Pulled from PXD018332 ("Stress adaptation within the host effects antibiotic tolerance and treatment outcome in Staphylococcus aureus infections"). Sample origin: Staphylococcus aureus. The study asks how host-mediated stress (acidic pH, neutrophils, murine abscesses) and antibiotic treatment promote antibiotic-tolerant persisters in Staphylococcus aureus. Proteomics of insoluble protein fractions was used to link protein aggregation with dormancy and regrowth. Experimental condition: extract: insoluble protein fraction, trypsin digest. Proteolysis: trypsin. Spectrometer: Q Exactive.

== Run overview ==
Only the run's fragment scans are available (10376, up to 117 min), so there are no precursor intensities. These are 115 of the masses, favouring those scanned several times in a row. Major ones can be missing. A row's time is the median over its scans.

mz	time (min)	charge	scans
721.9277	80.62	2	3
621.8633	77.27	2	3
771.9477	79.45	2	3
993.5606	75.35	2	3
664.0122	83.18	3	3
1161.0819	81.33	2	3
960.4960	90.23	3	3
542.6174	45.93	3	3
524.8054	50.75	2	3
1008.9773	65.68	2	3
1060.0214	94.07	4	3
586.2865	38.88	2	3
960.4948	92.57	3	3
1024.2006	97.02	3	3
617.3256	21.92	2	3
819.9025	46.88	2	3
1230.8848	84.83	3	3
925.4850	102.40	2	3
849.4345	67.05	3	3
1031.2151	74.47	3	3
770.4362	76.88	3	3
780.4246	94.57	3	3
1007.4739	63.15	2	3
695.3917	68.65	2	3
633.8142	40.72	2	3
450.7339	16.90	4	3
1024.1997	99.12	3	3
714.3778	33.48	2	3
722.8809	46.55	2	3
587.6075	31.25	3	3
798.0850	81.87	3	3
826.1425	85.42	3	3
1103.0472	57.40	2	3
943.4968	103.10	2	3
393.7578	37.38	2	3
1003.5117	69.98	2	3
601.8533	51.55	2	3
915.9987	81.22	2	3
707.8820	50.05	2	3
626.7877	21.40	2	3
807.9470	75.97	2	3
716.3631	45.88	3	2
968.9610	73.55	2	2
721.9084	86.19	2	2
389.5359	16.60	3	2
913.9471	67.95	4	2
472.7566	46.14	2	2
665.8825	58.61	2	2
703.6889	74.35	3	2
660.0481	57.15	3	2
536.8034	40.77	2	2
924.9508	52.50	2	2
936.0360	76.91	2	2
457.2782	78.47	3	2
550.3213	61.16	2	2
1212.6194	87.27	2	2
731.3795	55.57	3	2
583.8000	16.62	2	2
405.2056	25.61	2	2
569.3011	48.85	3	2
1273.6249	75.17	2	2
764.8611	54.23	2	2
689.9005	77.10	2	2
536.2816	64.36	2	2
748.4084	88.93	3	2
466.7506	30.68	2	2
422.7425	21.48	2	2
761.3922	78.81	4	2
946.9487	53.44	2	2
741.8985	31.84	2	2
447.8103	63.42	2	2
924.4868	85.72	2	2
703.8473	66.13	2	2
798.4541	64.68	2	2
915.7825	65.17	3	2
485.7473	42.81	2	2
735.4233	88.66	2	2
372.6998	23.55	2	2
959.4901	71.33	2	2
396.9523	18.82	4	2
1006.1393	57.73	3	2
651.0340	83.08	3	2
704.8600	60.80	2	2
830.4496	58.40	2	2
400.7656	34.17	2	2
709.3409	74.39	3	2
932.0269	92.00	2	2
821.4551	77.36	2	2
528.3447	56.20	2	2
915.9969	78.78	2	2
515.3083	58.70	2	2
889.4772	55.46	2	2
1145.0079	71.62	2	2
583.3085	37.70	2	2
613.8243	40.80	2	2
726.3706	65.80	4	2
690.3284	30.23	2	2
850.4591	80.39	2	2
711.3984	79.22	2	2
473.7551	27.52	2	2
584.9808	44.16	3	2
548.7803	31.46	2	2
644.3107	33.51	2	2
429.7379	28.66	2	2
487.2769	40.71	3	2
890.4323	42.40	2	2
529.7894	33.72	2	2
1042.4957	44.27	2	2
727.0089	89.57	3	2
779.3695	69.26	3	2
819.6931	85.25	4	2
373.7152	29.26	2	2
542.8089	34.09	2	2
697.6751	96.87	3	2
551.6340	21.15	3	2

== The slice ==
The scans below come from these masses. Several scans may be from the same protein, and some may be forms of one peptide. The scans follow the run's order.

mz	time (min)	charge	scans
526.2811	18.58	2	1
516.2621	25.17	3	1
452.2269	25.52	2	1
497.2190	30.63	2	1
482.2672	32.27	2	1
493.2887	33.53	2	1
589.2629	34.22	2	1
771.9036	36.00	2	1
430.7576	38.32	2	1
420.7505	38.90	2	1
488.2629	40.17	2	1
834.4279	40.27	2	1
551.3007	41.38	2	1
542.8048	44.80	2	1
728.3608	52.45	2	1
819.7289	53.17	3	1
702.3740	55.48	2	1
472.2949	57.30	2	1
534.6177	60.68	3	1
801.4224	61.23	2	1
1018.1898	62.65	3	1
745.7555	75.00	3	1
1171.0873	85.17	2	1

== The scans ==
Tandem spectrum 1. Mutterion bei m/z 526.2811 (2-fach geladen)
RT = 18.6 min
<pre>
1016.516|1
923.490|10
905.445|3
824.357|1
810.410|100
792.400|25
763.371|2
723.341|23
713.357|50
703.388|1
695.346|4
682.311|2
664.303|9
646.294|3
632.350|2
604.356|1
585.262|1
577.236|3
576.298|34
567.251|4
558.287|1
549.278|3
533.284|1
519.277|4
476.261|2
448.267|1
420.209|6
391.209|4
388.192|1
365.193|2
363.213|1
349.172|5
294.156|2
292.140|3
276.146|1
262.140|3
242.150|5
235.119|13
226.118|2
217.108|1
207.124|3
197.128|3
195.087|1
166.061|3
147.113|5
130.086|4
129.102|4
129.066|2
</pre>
Assignments: y1+ +K (147.113); y2+ +D (262.140); y3+ +S (349.172); y4+ +A (420.209); y5+ +V (519.277); y6+ +G (576.298); y7+ +H (713.357); y8+ +P (810.410); y9+ +L (923.490); b2+ +GA (129.066); b3+ +L (242.150); b5+ +PH (476.261); b6+ +G (533.284); b7+ +V (632.350); b8+ +A (703.388); b10+ +SD (905.445); y1-H2O+ (129.102); y1-NH3+ (130.086); y6-H2O+ (558.287); y7-H2O+ (695.346); y8-H2O+ (792.400); a5+ (448.267); a7+ (604.356); int(HG) (195.087); int(PH-CO) (207.124); int(PH) (235.119); int(PHG) (292.140); int(HGV) (294.156); int(HGVA) (365.193); int(PHGV) (391.209); int(PHGVAS) (549.278)
Proposed peptide: GALPHGVASDK, probability 99%

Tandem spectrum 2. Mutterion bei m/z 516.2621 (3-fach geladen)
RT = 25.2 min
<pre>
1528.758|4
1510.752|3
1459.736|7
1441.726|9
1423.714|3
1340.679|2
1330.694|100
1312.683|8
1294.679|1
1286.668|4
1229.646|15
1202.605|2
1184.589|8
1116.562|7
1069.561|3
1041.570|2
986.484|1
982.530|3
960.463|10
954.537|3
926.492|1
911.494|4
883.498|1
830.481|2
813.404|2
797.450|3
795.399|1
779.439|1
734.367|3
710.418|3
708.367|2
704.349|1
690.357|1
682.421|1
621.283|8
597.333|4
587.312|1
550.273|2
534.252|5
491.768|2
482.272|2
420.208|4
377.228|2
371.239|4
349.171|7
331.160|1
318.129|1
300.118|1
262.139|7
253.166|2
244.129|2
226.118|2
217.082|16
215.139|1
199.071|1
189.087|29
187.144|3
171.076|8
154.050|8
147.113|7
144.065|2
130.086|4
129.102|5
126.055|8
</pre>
Assignments: y1+ +K (147.113); y2+ +D (262.139); y3+ +S (349.171); y4+ +A (420.208); y5+ +N (534.252); y6+ +S (621.283); y7+ +L (734.367); y9+ +PE (960.463); y10+ +R (1116.562); y11+ +I (1229.646); y12+ +T (1330.694); y13+ +E (1459.736); b2+ +SE (217.082); b3+ +T (318.129); b5+ +IR (587.312); b7+ +PE (813.404); b8+ +L (926.492); y1-H2O+ (129.102); y1-NH3+ (130.086); y2-H2O+ (244.129); y3-H2O+ (331.160); y10-NH3++ (550.273); y12-H2O+ (1312.683); y13-H2O+ (1441.726); b2-H2O+ (199.071); b3-H2O+ (300.118); b7-H2O+ (795.399); a2+ (189.087); int(TI-CO) (187.144); int(TI) (215.139); int(TIR) (371.239)
Proposed peptide: SETIRPELSNASDK, probability 99%

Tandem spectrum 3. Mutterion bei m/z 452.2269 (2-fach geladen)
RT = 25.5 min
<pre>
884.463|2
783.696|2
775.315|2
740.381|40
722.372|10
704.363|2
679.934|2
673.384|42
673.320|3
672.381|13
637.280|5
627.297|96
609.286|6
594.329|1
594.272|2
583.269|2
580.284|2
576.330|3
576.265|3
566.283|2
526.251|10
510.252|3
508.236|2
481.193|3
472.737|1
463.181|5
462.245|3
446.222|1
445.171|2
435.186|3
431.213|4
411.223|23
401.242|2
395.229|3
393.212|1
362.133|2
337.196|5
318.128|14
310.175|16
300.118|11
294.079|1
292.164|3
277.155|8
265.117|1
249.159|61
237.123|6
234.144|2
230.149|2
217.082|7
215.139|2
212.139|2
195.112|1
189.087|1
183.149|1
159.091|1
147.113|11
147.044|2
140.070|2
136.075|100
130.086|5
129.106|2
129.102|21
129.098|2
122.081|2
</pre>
Assignments: y1+ +K (147.113); y2+ +Y (310.175); y3+ +T (411.223); y4+ +D (526.251); y5+ +T (627.297); y6+ +L (740.381); b2+ +YL (277.155); b5+ +TDT (594.272); y1-H2O+ (129.102); y1-NH3+ (130.086); y2-H2O+ (292.164); y3-H2O+ (393.212); y4-H2O+ (508.236); y5-H2O+ (609.286); y6-H2O+ (722.372); b5-H2O+ (576.265); a2+ (249.159); a5+ (566.283); int(TD-CO) (189.087); int(LT) (215.139); int(TD) (217.082); int(TY-CO) (237.123); int(TY) (265.117); int(TDT-H2O) (300.118); int(TDT) (318.128); int(LTDT) (431.213); int(TDTY) (481.193); immonium Y (136.075)
Proposed peptide: YLTDTYK, probability 99%

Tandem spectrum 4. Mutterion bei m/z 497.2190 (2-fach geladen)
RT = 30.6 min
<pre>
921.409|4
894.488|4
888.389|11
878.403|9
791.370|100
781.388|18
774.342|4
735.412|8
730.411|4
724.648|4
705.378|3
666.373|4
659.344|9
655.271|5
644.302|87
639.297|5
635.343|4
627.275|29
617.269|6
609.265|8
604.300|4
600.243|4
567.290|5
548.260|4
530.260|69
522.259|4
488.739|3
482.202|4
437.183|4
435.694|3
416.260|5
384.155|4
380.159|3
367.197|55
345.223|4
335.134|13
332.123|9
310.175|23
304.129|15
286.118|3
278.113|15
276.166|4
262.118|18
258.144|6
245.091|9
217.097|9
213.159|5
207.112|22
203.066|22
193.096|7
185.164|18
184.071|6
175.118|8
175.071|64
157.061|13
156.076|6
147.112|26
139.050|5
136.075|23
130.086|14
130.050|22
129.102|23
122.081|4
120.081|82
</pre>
Assignments: y1+ +K (147.112); y2+ +Y (310.175); y3+ +G (367.197); y4+ +Y (530.260); y5+ +N (644.302); y6+ +F (791.370); y7+ +S (878.403); b2+ +DS (203.066); y1-H2O+ (129.102); y1-NH3+ (130.086); y5-NH3+ (627.275); y6-NH3+ (774.342); b3-H2O+ (332.123); a2+ (175.071); int(FN) (262.118); int(NY) (278.113); int(NYG) (335.134); int(YGY) (384.155); int(FNYG) (482.202); immonium F (120.081); immonium Y (136.075)
Proposed peptide: DSFNYGYK, probability 99%

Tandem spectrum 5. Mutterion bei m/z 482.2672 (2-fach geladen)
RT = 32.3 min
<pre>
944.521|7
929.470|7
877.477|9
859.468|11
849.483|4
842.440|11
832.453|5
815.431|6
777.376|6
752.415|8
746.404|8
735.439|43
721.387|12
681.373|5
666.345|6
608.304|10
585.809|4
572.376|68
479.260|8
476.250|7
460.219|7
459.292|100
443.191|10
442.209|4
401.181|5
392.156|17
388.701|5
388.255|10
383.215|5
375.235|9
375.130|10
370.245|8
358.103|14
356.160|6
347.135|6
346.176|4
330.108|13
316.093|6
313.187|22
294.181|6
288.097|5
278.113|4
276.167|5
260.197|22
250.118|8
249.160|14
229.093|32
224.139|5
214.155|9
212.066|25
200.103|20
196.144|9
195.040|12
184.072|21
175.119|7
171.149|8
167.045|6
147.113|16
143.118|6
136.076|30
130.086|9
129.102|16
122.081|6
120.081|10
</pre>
Assignments: y1+ +K (147.113); y2+ +I (260.197); y3+ +Q (388.255); y4+ +A (459.292); y5+ +I (572.376); y6+ +Y (735.439); y7+ +N (849.483); b2+ +NN (229.093); b3+ +Y (392.156); y1-H2O+ (129.102); y1-NH3+ (130.086); y3-H2O+ (370.245); y7-NH3+ (832.453); b2-NH3+ (212.066); b3-NH3+ (375.130); int(AQ) (200.103); int(NY-CO) (250.118); int(NY) (278.113); int(IAQ) (313.187); int(YIAQ) (476.250); immonium Y (136.076)
Proposed peptide: NNYIAQIK, probability 99%

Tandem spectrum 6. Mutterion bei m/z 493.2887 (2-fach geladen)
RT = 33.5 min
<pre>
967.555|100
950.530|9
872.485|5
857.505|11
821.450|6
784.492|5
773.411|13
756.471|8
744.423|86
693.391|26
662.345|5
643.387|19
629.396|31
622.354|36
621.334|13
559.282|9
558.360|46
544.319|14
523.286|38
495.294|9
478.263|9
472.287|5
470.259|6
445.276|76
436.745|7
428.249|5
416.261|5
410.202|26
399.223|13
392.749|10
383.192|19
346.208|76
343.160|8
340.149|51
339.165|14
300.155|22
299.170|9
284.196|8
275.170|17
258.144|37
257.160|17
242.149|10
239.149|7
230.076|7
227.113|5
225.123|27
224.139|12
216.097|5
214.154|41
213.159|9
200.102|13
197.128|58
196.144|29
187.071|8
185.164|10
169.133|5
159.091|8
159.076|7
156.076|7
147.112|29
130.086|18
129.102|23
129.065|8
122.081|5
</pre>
Assignments: y1+ +K (147.112); y2+ +Q (275.170); y3+ +A (346.208); y4+ +V (445.276); y5+ +L (558.360); y6+ +A (629.396); y7+ +D (744.423); y8+ +L (857.505); b2+ +QL (242.149); y1-H2O+ (129.102); y1-NH3+ (130.086); y2-H2O+ (257.160); y2-NH3+ (258.144); y4-NH3+ (428.249); b2-H2O+ (224.139); b2-NH3+ (225.123); b3-H2O+ (339.165); b3-NH3+ (340.149); b4-H2O+ (410.202); b5-H2O+ (523.286); b6-H2O+ (622.354); b7-H2O+ (693.391); b8-H2O+ (821.450); a2+ (214.154); int(DA-CO) (159.076); int(LV-CO) (185.164); int(DA) (187.071); int(AQ) (200.102); int(LV) (213.159); int(ALV) (284.196); int(VAQ) (299.170); int(LDA) (300.155); int(DALV) (399.223)
Proposed peptide: QLDALVAQK, probability 99%
Likely co-fragmented peptide: NDLVQLQR (2+), giving b2+ (230.076); b3+ (343.160); y3+ (416.261); y4+ (544.319); y5+ (643.387); y6+ (756.471)

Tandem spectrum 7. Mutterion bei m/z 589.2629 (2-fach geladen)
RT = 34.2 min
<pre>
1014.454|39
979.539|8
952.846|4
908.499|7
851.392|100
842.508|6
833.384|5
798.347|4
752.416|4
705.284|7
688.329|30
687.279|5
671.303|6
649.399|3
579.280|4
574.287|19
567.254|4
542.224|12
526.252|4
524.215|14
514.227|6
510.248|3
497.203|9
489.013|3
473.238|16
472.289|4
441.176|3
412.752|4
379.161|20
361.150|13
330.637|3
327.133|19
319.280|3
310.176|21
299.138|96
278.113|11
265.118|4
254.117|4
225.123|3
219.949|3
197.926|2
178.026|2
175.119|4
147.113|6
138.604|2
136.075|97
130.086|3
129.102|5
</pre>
Assignments: y1+ +K (147.113); y2+ +Y (310.176); y3+ +Y (473.238); y4+ +T (574.287); y5+ +N (688.329); y6+ +Y (851.392); y7+ +Y (1014.454); b2+ +YY (327.133); b5+ +YNT (705.284); y1-H2O+ (129.102); y1-NH3+ (130.086); y5-NH3+ (671.303); y6-H2O+ (833.384); b5-H2O+ (687.279); a2+ (299.138); int(TY) (265.118); int(YN) (278.113); int(YNT-H2O) (361.150); int(YNT) (379.161); int(YYN) (441.176); int(YYNT) (542.224); immonium Y (136.075)
Proposed peptide: YYYNTYYK, probability 99%

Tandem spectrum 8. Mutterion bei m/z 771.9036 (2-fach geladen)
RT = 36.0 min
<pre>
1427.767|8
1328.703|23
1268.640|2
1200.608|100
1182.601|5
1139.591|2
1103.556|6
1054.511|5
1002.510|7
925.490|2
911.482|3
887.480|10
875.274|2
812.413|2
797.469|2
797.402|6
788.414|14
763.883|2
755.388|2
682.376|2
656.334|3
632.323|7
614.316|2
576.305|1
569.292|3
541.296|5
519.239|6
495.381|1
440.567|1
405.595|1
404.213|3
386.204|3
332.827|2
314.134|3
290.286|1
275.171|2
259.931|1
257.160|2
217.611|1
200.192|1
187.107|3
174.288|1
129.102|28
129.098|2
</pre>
Assignments: y2+ +QK (275.171); y3+ +E (404.213); y4+ +D (519.239); y5+ +L (632.323); y7+ +GV (788.414); y8+ +V (887.480); y9+ +D (1002.510); y10+ +T (1103.556); y11+ +P (1200.608); y12+ +K (1328.703); y13+ +V (1427.767); b5+ (541.296); b7+ +DV (755.388); b8+ +G (812.413); b9+ +V (911.482); b11+ +LD (1139.591); b12+ +E (1268.640); y1-H2O+ (129.102); y2-H2O+ (257.160); y3-H2O+ (386.204); y5-H2O+ (614.316); y11-H2O+ (1182.601); a2+ (187.107); int(PTD) (314.134); int(PTDVGV) (569.292)
Proposed peptide: DVKPTDVGVLDEQK, probability 99%

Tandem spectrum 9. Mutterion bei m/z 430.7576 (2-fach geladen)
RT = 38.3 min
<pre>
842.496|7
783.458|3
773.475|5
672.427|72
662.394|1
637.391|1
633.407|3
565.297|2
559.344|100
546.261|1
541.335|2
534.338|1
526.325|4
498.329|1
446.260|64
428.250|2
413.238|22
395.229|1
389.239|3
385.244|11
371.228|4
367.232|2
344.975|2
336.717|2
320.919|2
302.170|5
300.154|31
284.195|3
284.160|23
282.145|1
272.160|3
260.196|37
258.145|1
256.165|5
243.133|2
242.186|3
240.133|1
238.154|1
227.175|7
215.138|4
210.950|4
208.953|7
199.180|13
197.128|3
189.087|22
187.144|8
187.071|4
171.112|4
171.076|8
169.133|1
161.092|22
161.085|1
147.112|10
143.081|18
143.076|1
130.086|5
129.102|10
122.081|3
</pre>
Assignments: y1+ +K (147.112); y2+ +I (260.196); y3+ +E (389.239); y4+ +G (446.260); y5+ +I (559.344); y6+ +I (672.427); y6++ (336.717); y7+ +T (773.475); b2+ +ST (189.087); b3+ +I (302.170); y1-H2O+ (129.102); y1-NH3+ (130.086); y2-H2O+ (242.186); y3-H2O+ (371.228); y4-H2O+ (428.250); y5-H2O+ (541.335); b2-H2O+ (171.076); b3-H2O+ (284.160); a2+ (161.092); int(IG) (171.112); int(GE) (187.071); int(TI-CO) (187.144); int(TI-H2O) (197.128); int(II-CO) (199.180); int(TI) (215.138); int(II) (227.175); int(EI) (243.133); int(IGE-H2O) (282.145); int(IIG) (284.195); int(IGE) (300.154); int(TIIG) (385.244); int(IIGE) (413.238)
Proposed peptide: STIIGEIK, probability 99%

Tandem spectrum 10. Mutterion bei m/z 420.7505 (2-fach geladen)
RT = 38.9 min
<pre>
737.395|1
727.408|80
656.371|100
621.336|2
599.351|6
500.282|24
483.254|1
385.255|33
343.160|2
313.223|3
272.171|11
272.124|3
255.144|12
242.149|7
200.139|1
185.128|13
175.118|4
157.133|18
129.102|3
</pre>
Assignments: y1+ +R (175.118); y2+ +P (272.171); y3+ +I (385.255); y4+ +D (500.282); y5+ +V (599.351); y6+ +G (656.371); y7+ +A (727.408); b2+ +IA (185.128); b3+ +G (242.149); y2-NH3+ (255.144); y4-NH3+ (483.254); a2+ (157.133); int(GVD) (272.124); int(AGVD) (343.160)
Proposed peptide: IAGVDIPR, probability 99%

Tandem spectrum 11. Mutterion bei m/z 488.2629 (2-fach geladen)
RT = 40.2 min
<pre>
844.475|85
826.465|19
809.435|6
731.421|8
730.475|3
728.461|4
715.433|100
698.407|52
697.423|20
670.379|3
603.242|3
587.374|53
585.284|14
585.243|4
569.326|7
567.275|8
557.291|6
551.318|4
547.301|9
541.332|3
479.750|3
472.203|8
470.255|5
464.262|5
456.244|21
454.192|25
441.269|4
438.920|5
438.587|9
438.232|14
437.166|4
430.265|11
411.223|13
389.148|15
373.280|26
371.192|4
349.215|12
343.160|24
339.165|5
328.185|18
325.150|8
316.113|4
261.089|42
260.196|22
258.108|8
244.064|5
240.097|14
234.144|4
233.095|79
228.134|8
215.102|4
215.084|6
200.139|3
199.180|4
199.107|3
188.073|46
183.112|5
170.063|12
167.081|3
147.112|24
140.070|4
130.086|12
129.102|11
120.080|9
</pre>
Assignments: y1+ +K (147.112); y2+ +I (260.196); y3+ +L (373.280); y5+ +VD (587.374); y6+ +Q (715.433); y7+ +E (844.475); b2+ +ME (261.089); b3+ +Q (389.148); b5+ +VD (603.242); y1-H2O+ (129.102); y1-NH3+ (130.086); y6-H2O+ (697.423); y6-NH3+ (698.407); y6-H2O++ (349.215); y7-H2O+ (826.465); a2+ (233.095); prec-NH3++ (479.750); int(QV-CO) (200.139); int(VD) (215.102); int(QV) (228.134); int(EQ-H2O) (240.097); int(EQ) (258.108); int(VDL) (328.185); int(QVD) (343.160); int(VDLI) (441.269); int(QVDL) (456.244); int(EQVD) (472.203)
Proposed peptide: MEQVDLIK, probability 99%

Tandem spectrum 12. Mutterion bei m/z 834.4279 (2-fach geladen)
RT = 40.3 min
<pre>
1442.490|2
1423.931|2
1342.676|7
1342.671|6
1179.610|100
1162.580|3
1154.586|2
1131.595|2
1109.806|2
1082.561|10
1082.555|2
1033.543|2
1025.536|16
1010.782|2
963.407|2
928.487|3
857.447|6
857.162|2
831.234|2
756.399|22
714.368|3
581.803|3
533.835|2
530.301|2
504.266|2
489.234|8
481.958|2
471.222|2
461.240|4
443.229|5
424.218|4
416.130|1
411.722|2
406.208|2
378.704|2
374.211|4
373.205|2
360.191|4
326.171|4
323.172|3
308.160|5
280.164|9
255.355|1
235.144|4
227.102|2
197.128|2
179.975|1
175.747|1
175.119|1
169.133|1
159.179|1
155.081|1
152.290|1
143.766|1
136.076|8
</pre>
Assignments: y1+ +R (175.119); y4+ +QLN (530.301); y6+ +PE (756.399); y7+ +T (857.447); y8+ +A (928.487); y9+ +P (1025.536); y10+ +G (1082.561); y11+ +P (1179.610); y12+ +Y (1342.676); b2+ +EP (227.102); b3+ +V (326.171); b4+ +Y (489.234); y9-H2O++ (504.266); y11-NH3+ (1162.580); b3-H2O+ (308.160); b4-H2O+ (471.222); a4+ (461.240); int(PG) (155.081); int(PV-CO) (169.133); int(PV) (197.128); int(PGPA) (323.172); int(PVY) (360.191); int(PGPAT) (424.218); immonium Y (136.076)
Proposed peptide: EPVYPGPATPEQLNR, probability 90%

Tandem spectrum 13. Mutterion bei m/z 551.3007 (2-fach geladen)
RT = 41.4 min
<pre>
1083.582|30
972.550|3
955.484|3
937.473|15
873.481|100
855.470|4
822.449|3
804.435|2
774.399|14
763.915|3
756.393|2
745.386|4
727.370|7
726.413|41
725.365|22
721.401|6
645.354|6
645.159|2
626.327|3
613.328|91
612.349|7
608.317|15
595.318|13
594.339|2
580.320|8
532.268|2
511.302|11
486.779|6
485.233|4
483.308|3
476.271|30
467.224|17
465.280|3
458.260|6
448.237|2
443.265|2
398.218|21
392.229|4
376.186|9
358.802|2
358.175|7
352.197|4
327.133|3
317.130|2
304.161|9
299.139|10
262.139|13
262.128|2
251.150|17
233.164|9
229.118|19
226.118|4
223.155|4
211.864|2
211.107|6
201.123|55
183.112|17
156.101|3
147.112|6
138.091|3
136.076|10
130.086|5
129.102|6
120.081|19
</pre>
Assignments: y1+ +K (147.112); y2+ +D (262.139); y4+ +LT (476.271); y5+ +H (613.328); y6+ +I (726.413); y7+ +F (873.481); y8+ +V (972.550); y8++ (486.779); b2+ +EV (229.118); b3+ +F (376.186); b5+ +IH (626.327); b8+ +LTD (955.484); y1-H2O+ (129.102); y1-NH3+ (130.086); y4-H2O+ (458.260); y5-H2O+ (595.318); y7-H2O+ (855.470); b2-H2O+ (211.107); b3-H2O+ (358.175); b5-H2O+ (608.317); b6-H2O+ (721.401); b7-H2O+ (822.449); b8-H2O+ (937.473); a2+ (201.123); int(IH-CO) (223.155); int(IH) (251.150); int(HLT) (352.197); int(FIH) (398.218); int(IHLT) (465.280); int(HLTD) (467.224); int(FIHL) (511.302); immonium F (120.081)
Proposed peptide: EVFIHLTDK, probability 99%

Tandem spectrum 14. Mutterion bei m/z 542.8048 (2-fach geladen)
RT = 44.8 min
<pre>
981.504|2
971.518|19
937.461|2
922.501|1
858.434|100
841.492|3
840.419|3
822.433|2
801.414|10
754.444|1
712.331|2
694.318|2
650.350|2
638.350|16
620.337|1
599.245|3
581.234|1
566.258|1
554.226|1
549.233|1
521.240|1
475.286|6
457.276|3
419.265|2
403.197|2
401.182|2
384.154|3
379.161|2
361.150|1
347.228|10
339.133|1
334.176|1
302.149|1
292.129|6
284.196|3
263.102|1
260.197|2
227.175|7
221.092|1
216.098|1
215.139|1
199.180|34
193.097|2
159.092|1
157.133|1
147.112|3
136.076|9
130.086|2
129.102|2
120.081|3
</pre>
Assignments: y1+ +K (147.112); y2+ +L (260.197); y3+ +S (347.228); y4+ +Q (475.286); y5+ +Y (638.350); y6+ +Y (801.414); y7+ +G (858.434); y8+ +L (971.518); b2+ +LL (227.175); b3+ +G (284.196); y1-H2O+ (129.102); y1-NH3+ (130.086); y4-H2O+ (457.276); y5-H2O+ (620.337); y7-H2O+ (840.419); a2+ (199.180); int(GY-CO) (193.097); int(QS) (216.098); int(GY) (221.092); int(YQ) (292.129); int(LGY) (334.176); int(YQS-H2O) (361.150); int(YQS) (379.161); int(GYY) (384.154); immonium Y (136.076)
Proposed peptide: LLGYYQSLK, probability 99%

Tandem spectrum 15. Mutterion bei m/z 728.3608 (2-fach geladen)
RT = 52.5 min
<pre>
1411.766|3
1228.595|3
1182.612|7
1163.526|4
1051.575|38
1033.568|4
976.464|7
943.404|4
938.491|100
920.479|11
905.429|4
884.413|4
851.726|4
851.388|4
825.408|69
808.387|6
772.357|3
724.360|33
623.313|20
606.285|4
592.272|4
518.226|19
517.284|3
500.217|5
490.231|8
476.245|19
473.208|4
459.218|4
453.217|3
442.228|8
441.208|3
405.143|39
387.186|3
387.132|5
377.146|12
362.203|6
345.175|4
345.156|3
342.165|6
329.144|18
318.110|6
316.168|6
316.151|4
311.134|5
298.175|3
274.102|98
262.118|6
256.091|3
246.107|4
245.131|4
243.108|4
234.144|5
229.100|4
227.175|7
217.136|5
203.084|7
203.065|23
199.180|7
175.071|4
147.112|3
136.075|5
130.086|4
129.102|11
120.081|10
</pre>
Assignments: y1+ +K (147.112); y2+ +S (234.144); y3+ +Q (362.203); y4+ +N (476.245); y5+ +F (623.313); y6+ +T (724.360); y7+ +T (825.408); y8+ +L (938.491); y9+ +I (1051.575); y10+ +M (1182.612); b2+ +SD (203.065); b3+ +A (274.102); b4+ +M (405.143); b5+ +I (518.226); y1-H2O+ (129.102); y1-NH3+ (130.086); y3-NH3+ (345.175); y4-NH3+ (459.218); y5-NH3+ (606.285); y7-NH3+ (808.387); y8-H2O+ (920.479); y9-H2O+ (1033.568); y9-H2O++ (517.284); b3-H2O+ (256.091); b4-H2O+ (387.132); b5-H2O+ (500.217); a2+ (175.071); a3+ (246.107); a4+ (377.146); a5+ (490.231); int(IL-CO) (199.180); int(AM) (203.084); int(MI-CO) (217.136); int(IL) (227.175); int(NQ) (243.108); int(MI) (245.131); int(FN) (262.118); int(AMI) (316.168); int(DAM) (318.110); immonium F (120.081)
Proposed peptide: SDAMILTTFNQSK, probability 99%

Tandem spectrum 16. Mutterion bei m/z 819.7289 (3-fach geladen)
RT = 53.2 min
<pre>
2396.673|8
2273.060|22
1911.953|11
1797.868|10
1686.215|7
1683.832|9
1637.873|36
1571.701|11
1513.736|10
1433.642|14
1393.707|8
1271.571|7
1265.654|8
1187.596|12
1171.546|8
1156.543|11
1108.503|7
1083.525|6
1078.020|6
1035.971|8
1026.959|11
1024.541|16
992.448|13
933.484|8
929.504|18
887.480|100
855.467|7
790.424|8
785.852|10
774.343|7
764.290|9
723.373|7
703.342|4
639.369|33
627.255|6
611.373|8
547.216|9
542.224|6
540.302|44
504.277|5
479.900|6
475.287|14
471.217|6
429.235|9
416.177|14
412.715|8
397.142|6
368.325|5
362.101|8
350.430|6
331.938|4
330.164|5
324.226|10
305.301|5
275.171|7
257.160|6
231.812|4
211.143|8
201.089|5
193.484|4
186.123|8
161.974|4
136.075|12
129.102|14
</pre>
Assignments: y2+ +QK (275.171); y4+ +SI (475.287); y7+ +SVE (790.424); y8+ +P (887.480); y9+ +H (1024.541); y10+ +Y (1187.596); y12+ +YY (1513.736); y14+ +GI (1683.832); y15+ +N (1797.868); b2+ +GK (186.123); b4+ +DD (416.177); b5+ +M (547.216); b7+ +LN (774.343); b12+ (1433.642); b13++ +H (785.852); y1-H2O+ (129.102); y2-H2O+ (257.160); b18-NH3++ (1026.959); int(ESI) (330.164); int(DDM) (362.101); int(VESI) (429.235); int(YYYH) (627.255); immonium Y (136.075)
Proposed peptide: GKDDMLNGIYYYHPSVESIQK, probability 99%

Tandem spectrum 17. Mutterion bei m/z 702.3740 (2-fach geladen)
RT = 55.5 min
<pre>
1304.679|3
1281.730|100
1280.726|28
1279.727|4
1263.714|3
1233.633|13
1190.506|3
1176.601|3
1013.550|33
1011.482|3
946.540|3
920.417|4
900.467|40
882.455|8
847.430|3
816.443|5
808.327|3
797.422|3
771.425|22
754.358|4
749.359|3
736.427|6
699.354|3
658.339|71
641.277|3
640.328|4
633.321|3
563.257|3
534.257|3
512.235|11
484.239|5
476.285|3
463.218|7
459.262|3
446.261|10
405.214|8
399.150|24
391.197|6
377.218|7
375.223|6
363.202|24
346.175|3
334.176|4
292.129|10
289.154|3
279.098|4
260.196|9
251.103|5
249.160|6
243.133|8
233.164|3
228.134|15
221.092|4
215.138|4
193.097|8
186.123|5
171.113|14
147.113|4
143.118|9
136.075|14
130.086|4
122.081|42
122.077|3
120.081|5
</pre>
Assignments: y1+ +K (147.113); y2+ +I (260.196); y3+ +D (375.223); y4+ +A (446.261); y6+ +PD (658.339); y7+ +I (771.425); y8+ +E (900.467); y9+ +I (1013.550); y11+ +GY (1233.633); y12+ +A (1304.679); b2+ +VA (171.113); b3+ +G (228.134); b4+ +Y (391.197); b6+ +IE (633.321); y1-NH3+ (130.086); y6-H2O+ (640.328); y8-H2O+ (882.455); a2+ (143.118); a4+ (363.202); int(GY-CO) (193.097); int(IE-CO) (215.138); int(GY) (221.092); int(IE) (243.133); int(AGY) (292.129); int(GYI) (334.176); int(PDAD) (399.150); int(AGYI) (405.214); int(GYIE) (463.218); int(PDADI) (512.235); immonium Y (136.075)
Proposed peptide: VAGYIEIPDADIK, probability 99%

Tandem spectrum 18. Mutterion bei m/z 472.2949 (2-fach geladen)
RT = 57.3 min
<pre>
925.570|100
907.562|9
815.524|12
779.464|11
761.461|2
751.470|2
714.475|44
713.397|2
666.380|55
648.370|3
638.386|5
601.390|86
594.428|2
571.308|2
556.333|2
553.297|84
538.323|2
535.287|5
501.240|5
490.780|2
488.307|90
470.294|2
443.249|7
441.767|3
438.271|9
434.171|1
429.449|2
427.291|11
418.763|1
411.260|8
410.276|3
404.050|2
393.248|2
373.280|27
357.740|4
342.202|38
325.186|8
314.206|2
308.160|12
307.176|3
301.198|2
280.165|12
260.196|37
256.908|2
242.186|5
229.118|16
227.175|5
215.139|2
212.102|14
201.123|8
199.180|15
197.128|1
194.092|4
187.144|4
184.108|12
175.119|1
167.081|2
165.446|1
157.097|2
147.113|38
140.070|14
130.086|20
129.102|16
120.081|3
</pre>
Assignments: y1+ +K (147.113); y2+ +I (260.196); y3+ +I (373.280); y4+ +D (488.307); y5+ +I (601.390); y5++ (301.198); y6+ +L (714.475); y6++ (357.740); y7+ +T (815.524); b5+ (571.308); y1-H2O+ (129.102); y1-NH3+ (130.086); y2-H2O+ (242.186); y4-H2O+ (470.294); b2-H2O+ (212.102); b3-H2O+ (325.186); b4-H2O+ (438.271); b5-H2O+ (553.297); b6-H2O+ (666.380); b7-H2O+ (779.464); int(TL-CO) (187.144); int(TL-H2O) (197.128); int(LI-CO) (199.180); int(ID-CO) (201.123); int(TL) (215.139); int(LI) (227.175); int(ID) (229.118); int(LID) (342.202); int(TLID) (443.249)
Proposed peptide: QTLIDIIK, probability 99%

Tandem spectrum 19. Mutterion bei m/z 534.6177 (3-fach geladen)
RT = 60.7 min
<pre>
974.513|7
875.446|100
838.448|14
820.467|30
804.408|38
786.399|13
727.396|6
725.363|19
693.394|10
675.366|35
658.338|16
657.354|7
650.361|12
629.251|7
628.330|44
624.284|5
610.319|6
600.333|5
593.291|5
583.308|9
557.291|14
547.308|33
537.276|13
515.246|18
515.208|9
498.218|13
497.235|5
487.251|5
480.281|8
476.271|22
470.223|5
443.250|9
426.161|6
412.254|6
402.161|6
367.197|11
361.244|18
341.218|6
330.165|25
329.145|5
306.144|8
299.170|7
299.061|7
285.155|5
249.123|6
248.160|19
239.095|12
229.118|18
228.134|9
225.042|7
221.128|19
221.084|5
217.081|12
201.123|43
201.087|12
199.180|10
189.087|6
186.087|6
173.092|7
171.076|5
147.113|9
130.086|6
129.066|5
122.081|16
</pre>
Assignments: y1+ +K (147.113); y2+ +T (248.160); y3+ +L (361.244); y4+ +D (476.271); y5+ +A (547.308); y6+ +Q (675.366); y7+ +E (804.408); y8+ +A (875.446); y9+ +V (974.513); b2+ +TD (217.081); b3+ +L (330.165); b4+ +I (443.250); b5+ +N (557.291); b6+ +A (628.330); b7+ +V (727.396); y1-NH3+ (130.086); y6-H2O+ (657.354); y6-NH3+ (658.338); y7-H2O+ (786.399); b6-H2O+ (610.319); a2+ (189.087); a6+ (600.333); int(AE-CO) (173.092); int(NA) (186.087); int(AE) (201.087); int(DL-CO) (201.123); int(IN) (228.134); int(DL) (229.118); int(NAV) (285.155); int(INA) (299.170); int(AEQ) (329.145); int(LIN) (341.218); int(LINA) (412.254)
Proposed peptide: TDLINAVAEQADLTK, probability 99%

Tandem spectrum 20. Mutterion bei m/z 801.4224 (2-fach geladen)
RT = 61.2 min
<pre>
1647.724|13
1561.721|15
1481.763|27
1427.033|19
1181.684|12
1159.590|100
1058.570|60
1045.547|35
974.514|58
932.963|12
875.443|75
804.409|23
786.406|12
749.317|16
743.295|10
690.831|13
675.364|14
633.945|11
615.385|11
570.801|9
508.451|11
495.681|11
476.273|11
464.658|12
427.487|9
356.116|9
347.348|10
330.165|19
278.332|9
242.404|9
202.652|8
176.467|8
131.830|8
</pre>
Same neutral mass as scan 19, at another charge. Recurring here: scan 19's b3+, y4+, y6+, y7+, y8+ and y9+.
Assignments: y4+ (476.273); y6+ +QA (675.364); y7+ +E (804.409); y8+ +A (875.443); y9+ +V (974.514); y10+ +A (1045.547); y11+ +N (1159.590); b3+ +TDL (330.165)
Proposed peptide: TDLINAVAEQADLTK, probability 99%

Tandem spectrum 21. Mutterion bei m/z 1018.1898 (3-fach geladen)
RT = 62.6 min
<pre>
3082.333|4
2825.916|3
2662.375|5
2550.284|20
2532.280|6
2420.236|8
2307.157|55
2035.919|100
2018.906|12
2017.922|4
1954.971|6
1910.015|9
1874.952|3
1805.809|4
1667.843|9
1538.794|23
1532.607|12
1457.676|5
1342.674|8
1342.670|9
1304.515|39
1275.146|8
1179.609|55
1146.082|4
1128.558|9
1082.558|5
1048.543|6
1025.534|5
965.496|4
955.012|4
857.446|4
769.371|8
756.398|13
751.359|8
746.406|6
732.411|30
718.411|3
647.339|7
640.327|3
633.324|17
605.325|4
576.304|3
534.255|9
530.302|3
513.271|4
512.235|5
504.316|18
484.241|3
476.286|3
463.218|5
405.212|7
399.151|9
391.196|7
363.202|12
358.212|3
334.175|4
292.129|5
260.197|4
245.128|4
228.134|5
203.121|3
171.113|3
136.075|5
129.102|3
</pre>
Relative to scan 12, this peptide measures about 1384.71 Da heavier. The peaks in common include scan 12's y4+, y6+, y7+, y9+, y10+, y11+ and y12+.
Assignments: y4+ (530.302); y6+ +PE (756.398); y7+ +T (857.446); y9+ +PA (1025.534); y9++ (513.271); y10+ +G (1082.558); y11+ +P (1179.609); y12+ +Y (1342.674); y14+ +PV (1538.794); y15+ +E (1667.843); y17++ +IK (955.012); y21+ (2307.157); y22+ +I (2420.236); y23++ +E (1275.146); y24+ +I (2662.375); b2+ +VA (171.113); b3+ +G (228.134); b4+ +Y (391.196); b6+ +IE (633.324); b7+ +I (746.406); a4+ (363.202); a6+ (605.325); a7+ (718.411); int(AGY) (292.129); int(GYI) (334.175); int(PDAD) (399.151); int(AGYI) (405.212); int(GYIE) (463.218); int(PDADI) (512.235); int(PDADIK) (640.327); immonium Y (136.075)
Proposed peptide: VAGYIEIPDADIKEPVYPGPATPEQLNR, probability 99%

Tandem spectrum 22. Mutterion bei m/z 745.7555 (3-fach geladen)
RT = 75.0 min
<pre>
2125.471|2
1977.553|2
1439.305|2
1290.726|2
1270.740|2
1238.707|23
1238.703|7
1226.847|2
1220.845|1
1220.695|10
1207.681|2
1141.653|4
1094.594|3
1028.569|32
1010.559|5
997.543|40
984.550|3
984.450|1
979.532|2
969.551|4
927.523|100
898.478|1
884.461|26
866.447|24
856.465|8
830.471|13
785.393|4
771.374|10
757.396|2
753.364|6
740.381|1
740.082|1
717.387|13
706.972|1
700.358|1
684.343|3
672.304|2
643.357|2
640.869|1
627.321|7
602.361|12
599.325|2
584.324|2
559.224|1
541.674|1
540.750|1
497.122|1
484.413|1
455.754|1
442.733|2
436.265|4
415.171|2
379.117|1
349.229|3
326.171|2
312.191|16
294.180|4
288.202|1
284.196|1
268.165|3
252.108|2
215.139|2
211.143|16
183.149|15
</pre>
Assignments: y2+ +LR (288.202); y5+ +NSL (602.361); y6+ +D (717.387); y7+ +L (830.471); y8+ +P (927.523); y9+ +T (1028.569); y10+ +L (1141.653); y11+ +P (1238.707); b5+ (627.321); b6+ +G (684.343); b7+ +S (771.374); b8+ +L (884.461); b8++ (442.733); b9+ +I (997.543); b10+ +P (1094.594); b11+ +L (1207.681); y6-NH3+ (700.358); y8-NH3++ (455.754); y9-H2O+ (1010.559); y11-H2O+ (1220.695); b7-H2O+ (753.364); b8-H2O+ (866.447); b9-H2O+ (979.532); b12-H2O+ (1290.726); a5+ (599.325); a8+ (856.465); a9+ (969.551); prec-NH3+++ (740.082); int(IP-CO) (183.149); int(IP) (211.143); int(LT) (215.139); int(NH) (252.108); int(PLT-H2O) (294.180); int(PLT) (312.191); int(PLD) (326.171); int(NHY) (415.171)
Proposed peptide: VINHYGSLIPLTPLDNSLLR, probability 99%

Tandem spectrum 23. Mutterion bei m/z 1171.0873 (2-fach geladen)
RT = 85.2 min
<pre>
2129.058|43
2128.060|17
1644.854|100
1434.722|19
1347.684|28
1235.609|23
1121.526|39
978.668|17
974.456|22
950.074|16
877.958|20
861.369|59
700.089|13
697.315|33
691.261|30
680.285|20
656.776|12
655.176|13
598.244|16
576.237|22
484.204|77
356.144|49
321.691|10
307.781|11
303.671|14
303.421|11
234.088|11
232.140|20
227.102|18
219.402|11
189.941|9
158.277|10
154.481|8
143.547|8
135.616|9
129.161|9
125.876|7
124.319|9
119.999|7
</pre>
Assignments: y2+ +GR (232.140); y5+ +DND (576.237); y6+ +D (691.261); y8+ +GI (861.369); y9+ +L (974.456); y10+ +F (1121.526); y12+ +IL (1347.684); y13+ +S (1434.722); y15+ +PI (1644.854); y19+ (2128.060); b6+ (697.315); y16-H2O++ (877.958); b6-NH3+ (680.285); int(PE) (227.102); int(PEE) (356.144); int(PEEQ) (484.204)
Proposed peptide: VNPEEQPISILFLGIDDNDGR, probability 99%

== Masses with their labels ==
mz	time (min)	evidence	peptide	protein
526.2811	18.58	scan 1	GALPHGVASDK	Aminopeptidase P family protein (A0A6G4IWY2)
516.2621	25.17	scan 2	SETIRPELSNASDK	mgrA
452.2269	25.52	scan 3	YLTDTYK	sbi
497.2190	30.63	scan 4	DSFNYGYK	sbi
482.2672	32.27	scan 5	NNYIAQIK	sbi
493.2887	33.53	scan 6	QLDALVAQK	sbi
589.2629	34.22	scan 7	YYYNTYYK	sbi
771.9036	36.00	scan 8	DVKPTDVGVLDEQK	srtA
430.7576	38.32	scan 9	STIIGEIK	Aminopeptidase P family protein (A0A6G4IWY2)
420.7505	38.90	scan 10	IAGVDIPR	rpsM
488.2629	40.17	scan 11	MEQVDLIK	mgrA
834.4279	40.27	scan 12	EPVYPGPATPEQLNR	srtA
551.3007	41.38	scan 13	EVFIHLTDK	mgrA
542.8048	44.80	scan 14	LLGYYQSLK	sbi
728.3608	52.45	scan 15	SDAMILTTFNQSK	Cell envelope-related transcriptional attenuator domain-containing protein (A0A2C9TWJ8)
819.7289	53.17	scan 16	GKDDMLNGIYYYHPSVESIQK	Cell envelope-related transcriptional attenuator domain-containing protein (A0A2C9TWJ8)
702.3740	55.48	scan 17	VAGYIEIPDADIK	srtA
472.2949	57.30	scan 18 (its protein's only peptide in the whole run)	QTLIDIIK	FAD-binding domain-containing protein (A0AA40MJT8) (rests on one peptide)
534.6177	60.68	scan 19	TDLINAVAEQADLTK	hup
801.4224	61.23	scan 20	TDLINAVAEQADLTK	hup
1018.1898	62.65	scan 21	VAGYIEIPDADIKEPVYPGPATPEQLNR	srtA
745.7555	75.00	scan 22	VINHYGSLIPLTPLDNSLLR	Cell envelope-related transcriptional attenuator domain-containing protein (A0A2C9TWJ8)
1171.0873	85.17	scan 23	VNPEEQPISILFLGIDDNDGR	Cell envelope-related transcriptional attenuator domain-containing protein (A0A2C9TWJ8)

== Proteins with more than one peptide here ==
- Scans 1 and 9: 2 peptides of Aminopeptidase P family protein (G0X02_12435, A0A6G4IWY2). These scans cover residues 73-80 and 190-200 of its 353 residues.
- Scans 2, 11 and 13: 3 peptides of HTH-type transcriptional regulator MgrA (mgrA, P0C1S0). These scans cover residues 76-83 and 93-115 of its 147 residues.
- Scans 3, 4, 5, 6, 7 and 14: 6 peptides of Immunoglobulin-binding protein Sbi (sbi, Q99RL2). These scans cover residues 122-129, 251-259, 306-329 and 340-347 of its 436 residues.
- Scans 8, 12, 17 and 21: 4 peptides of Sortase (srtA, Q9S446). These scans cover residues 72-99 and 160-173 of its 206 residues.
- Scans 15, 16, 22 and 23: 4 peptides of Cell envelope-related transcriptional attenuator domain-containing protein (EP54_04930, A0A2C9TWJ8). These scans cover residues 55-75, 87-99, 282-302 and 327-346 of its 405 residues.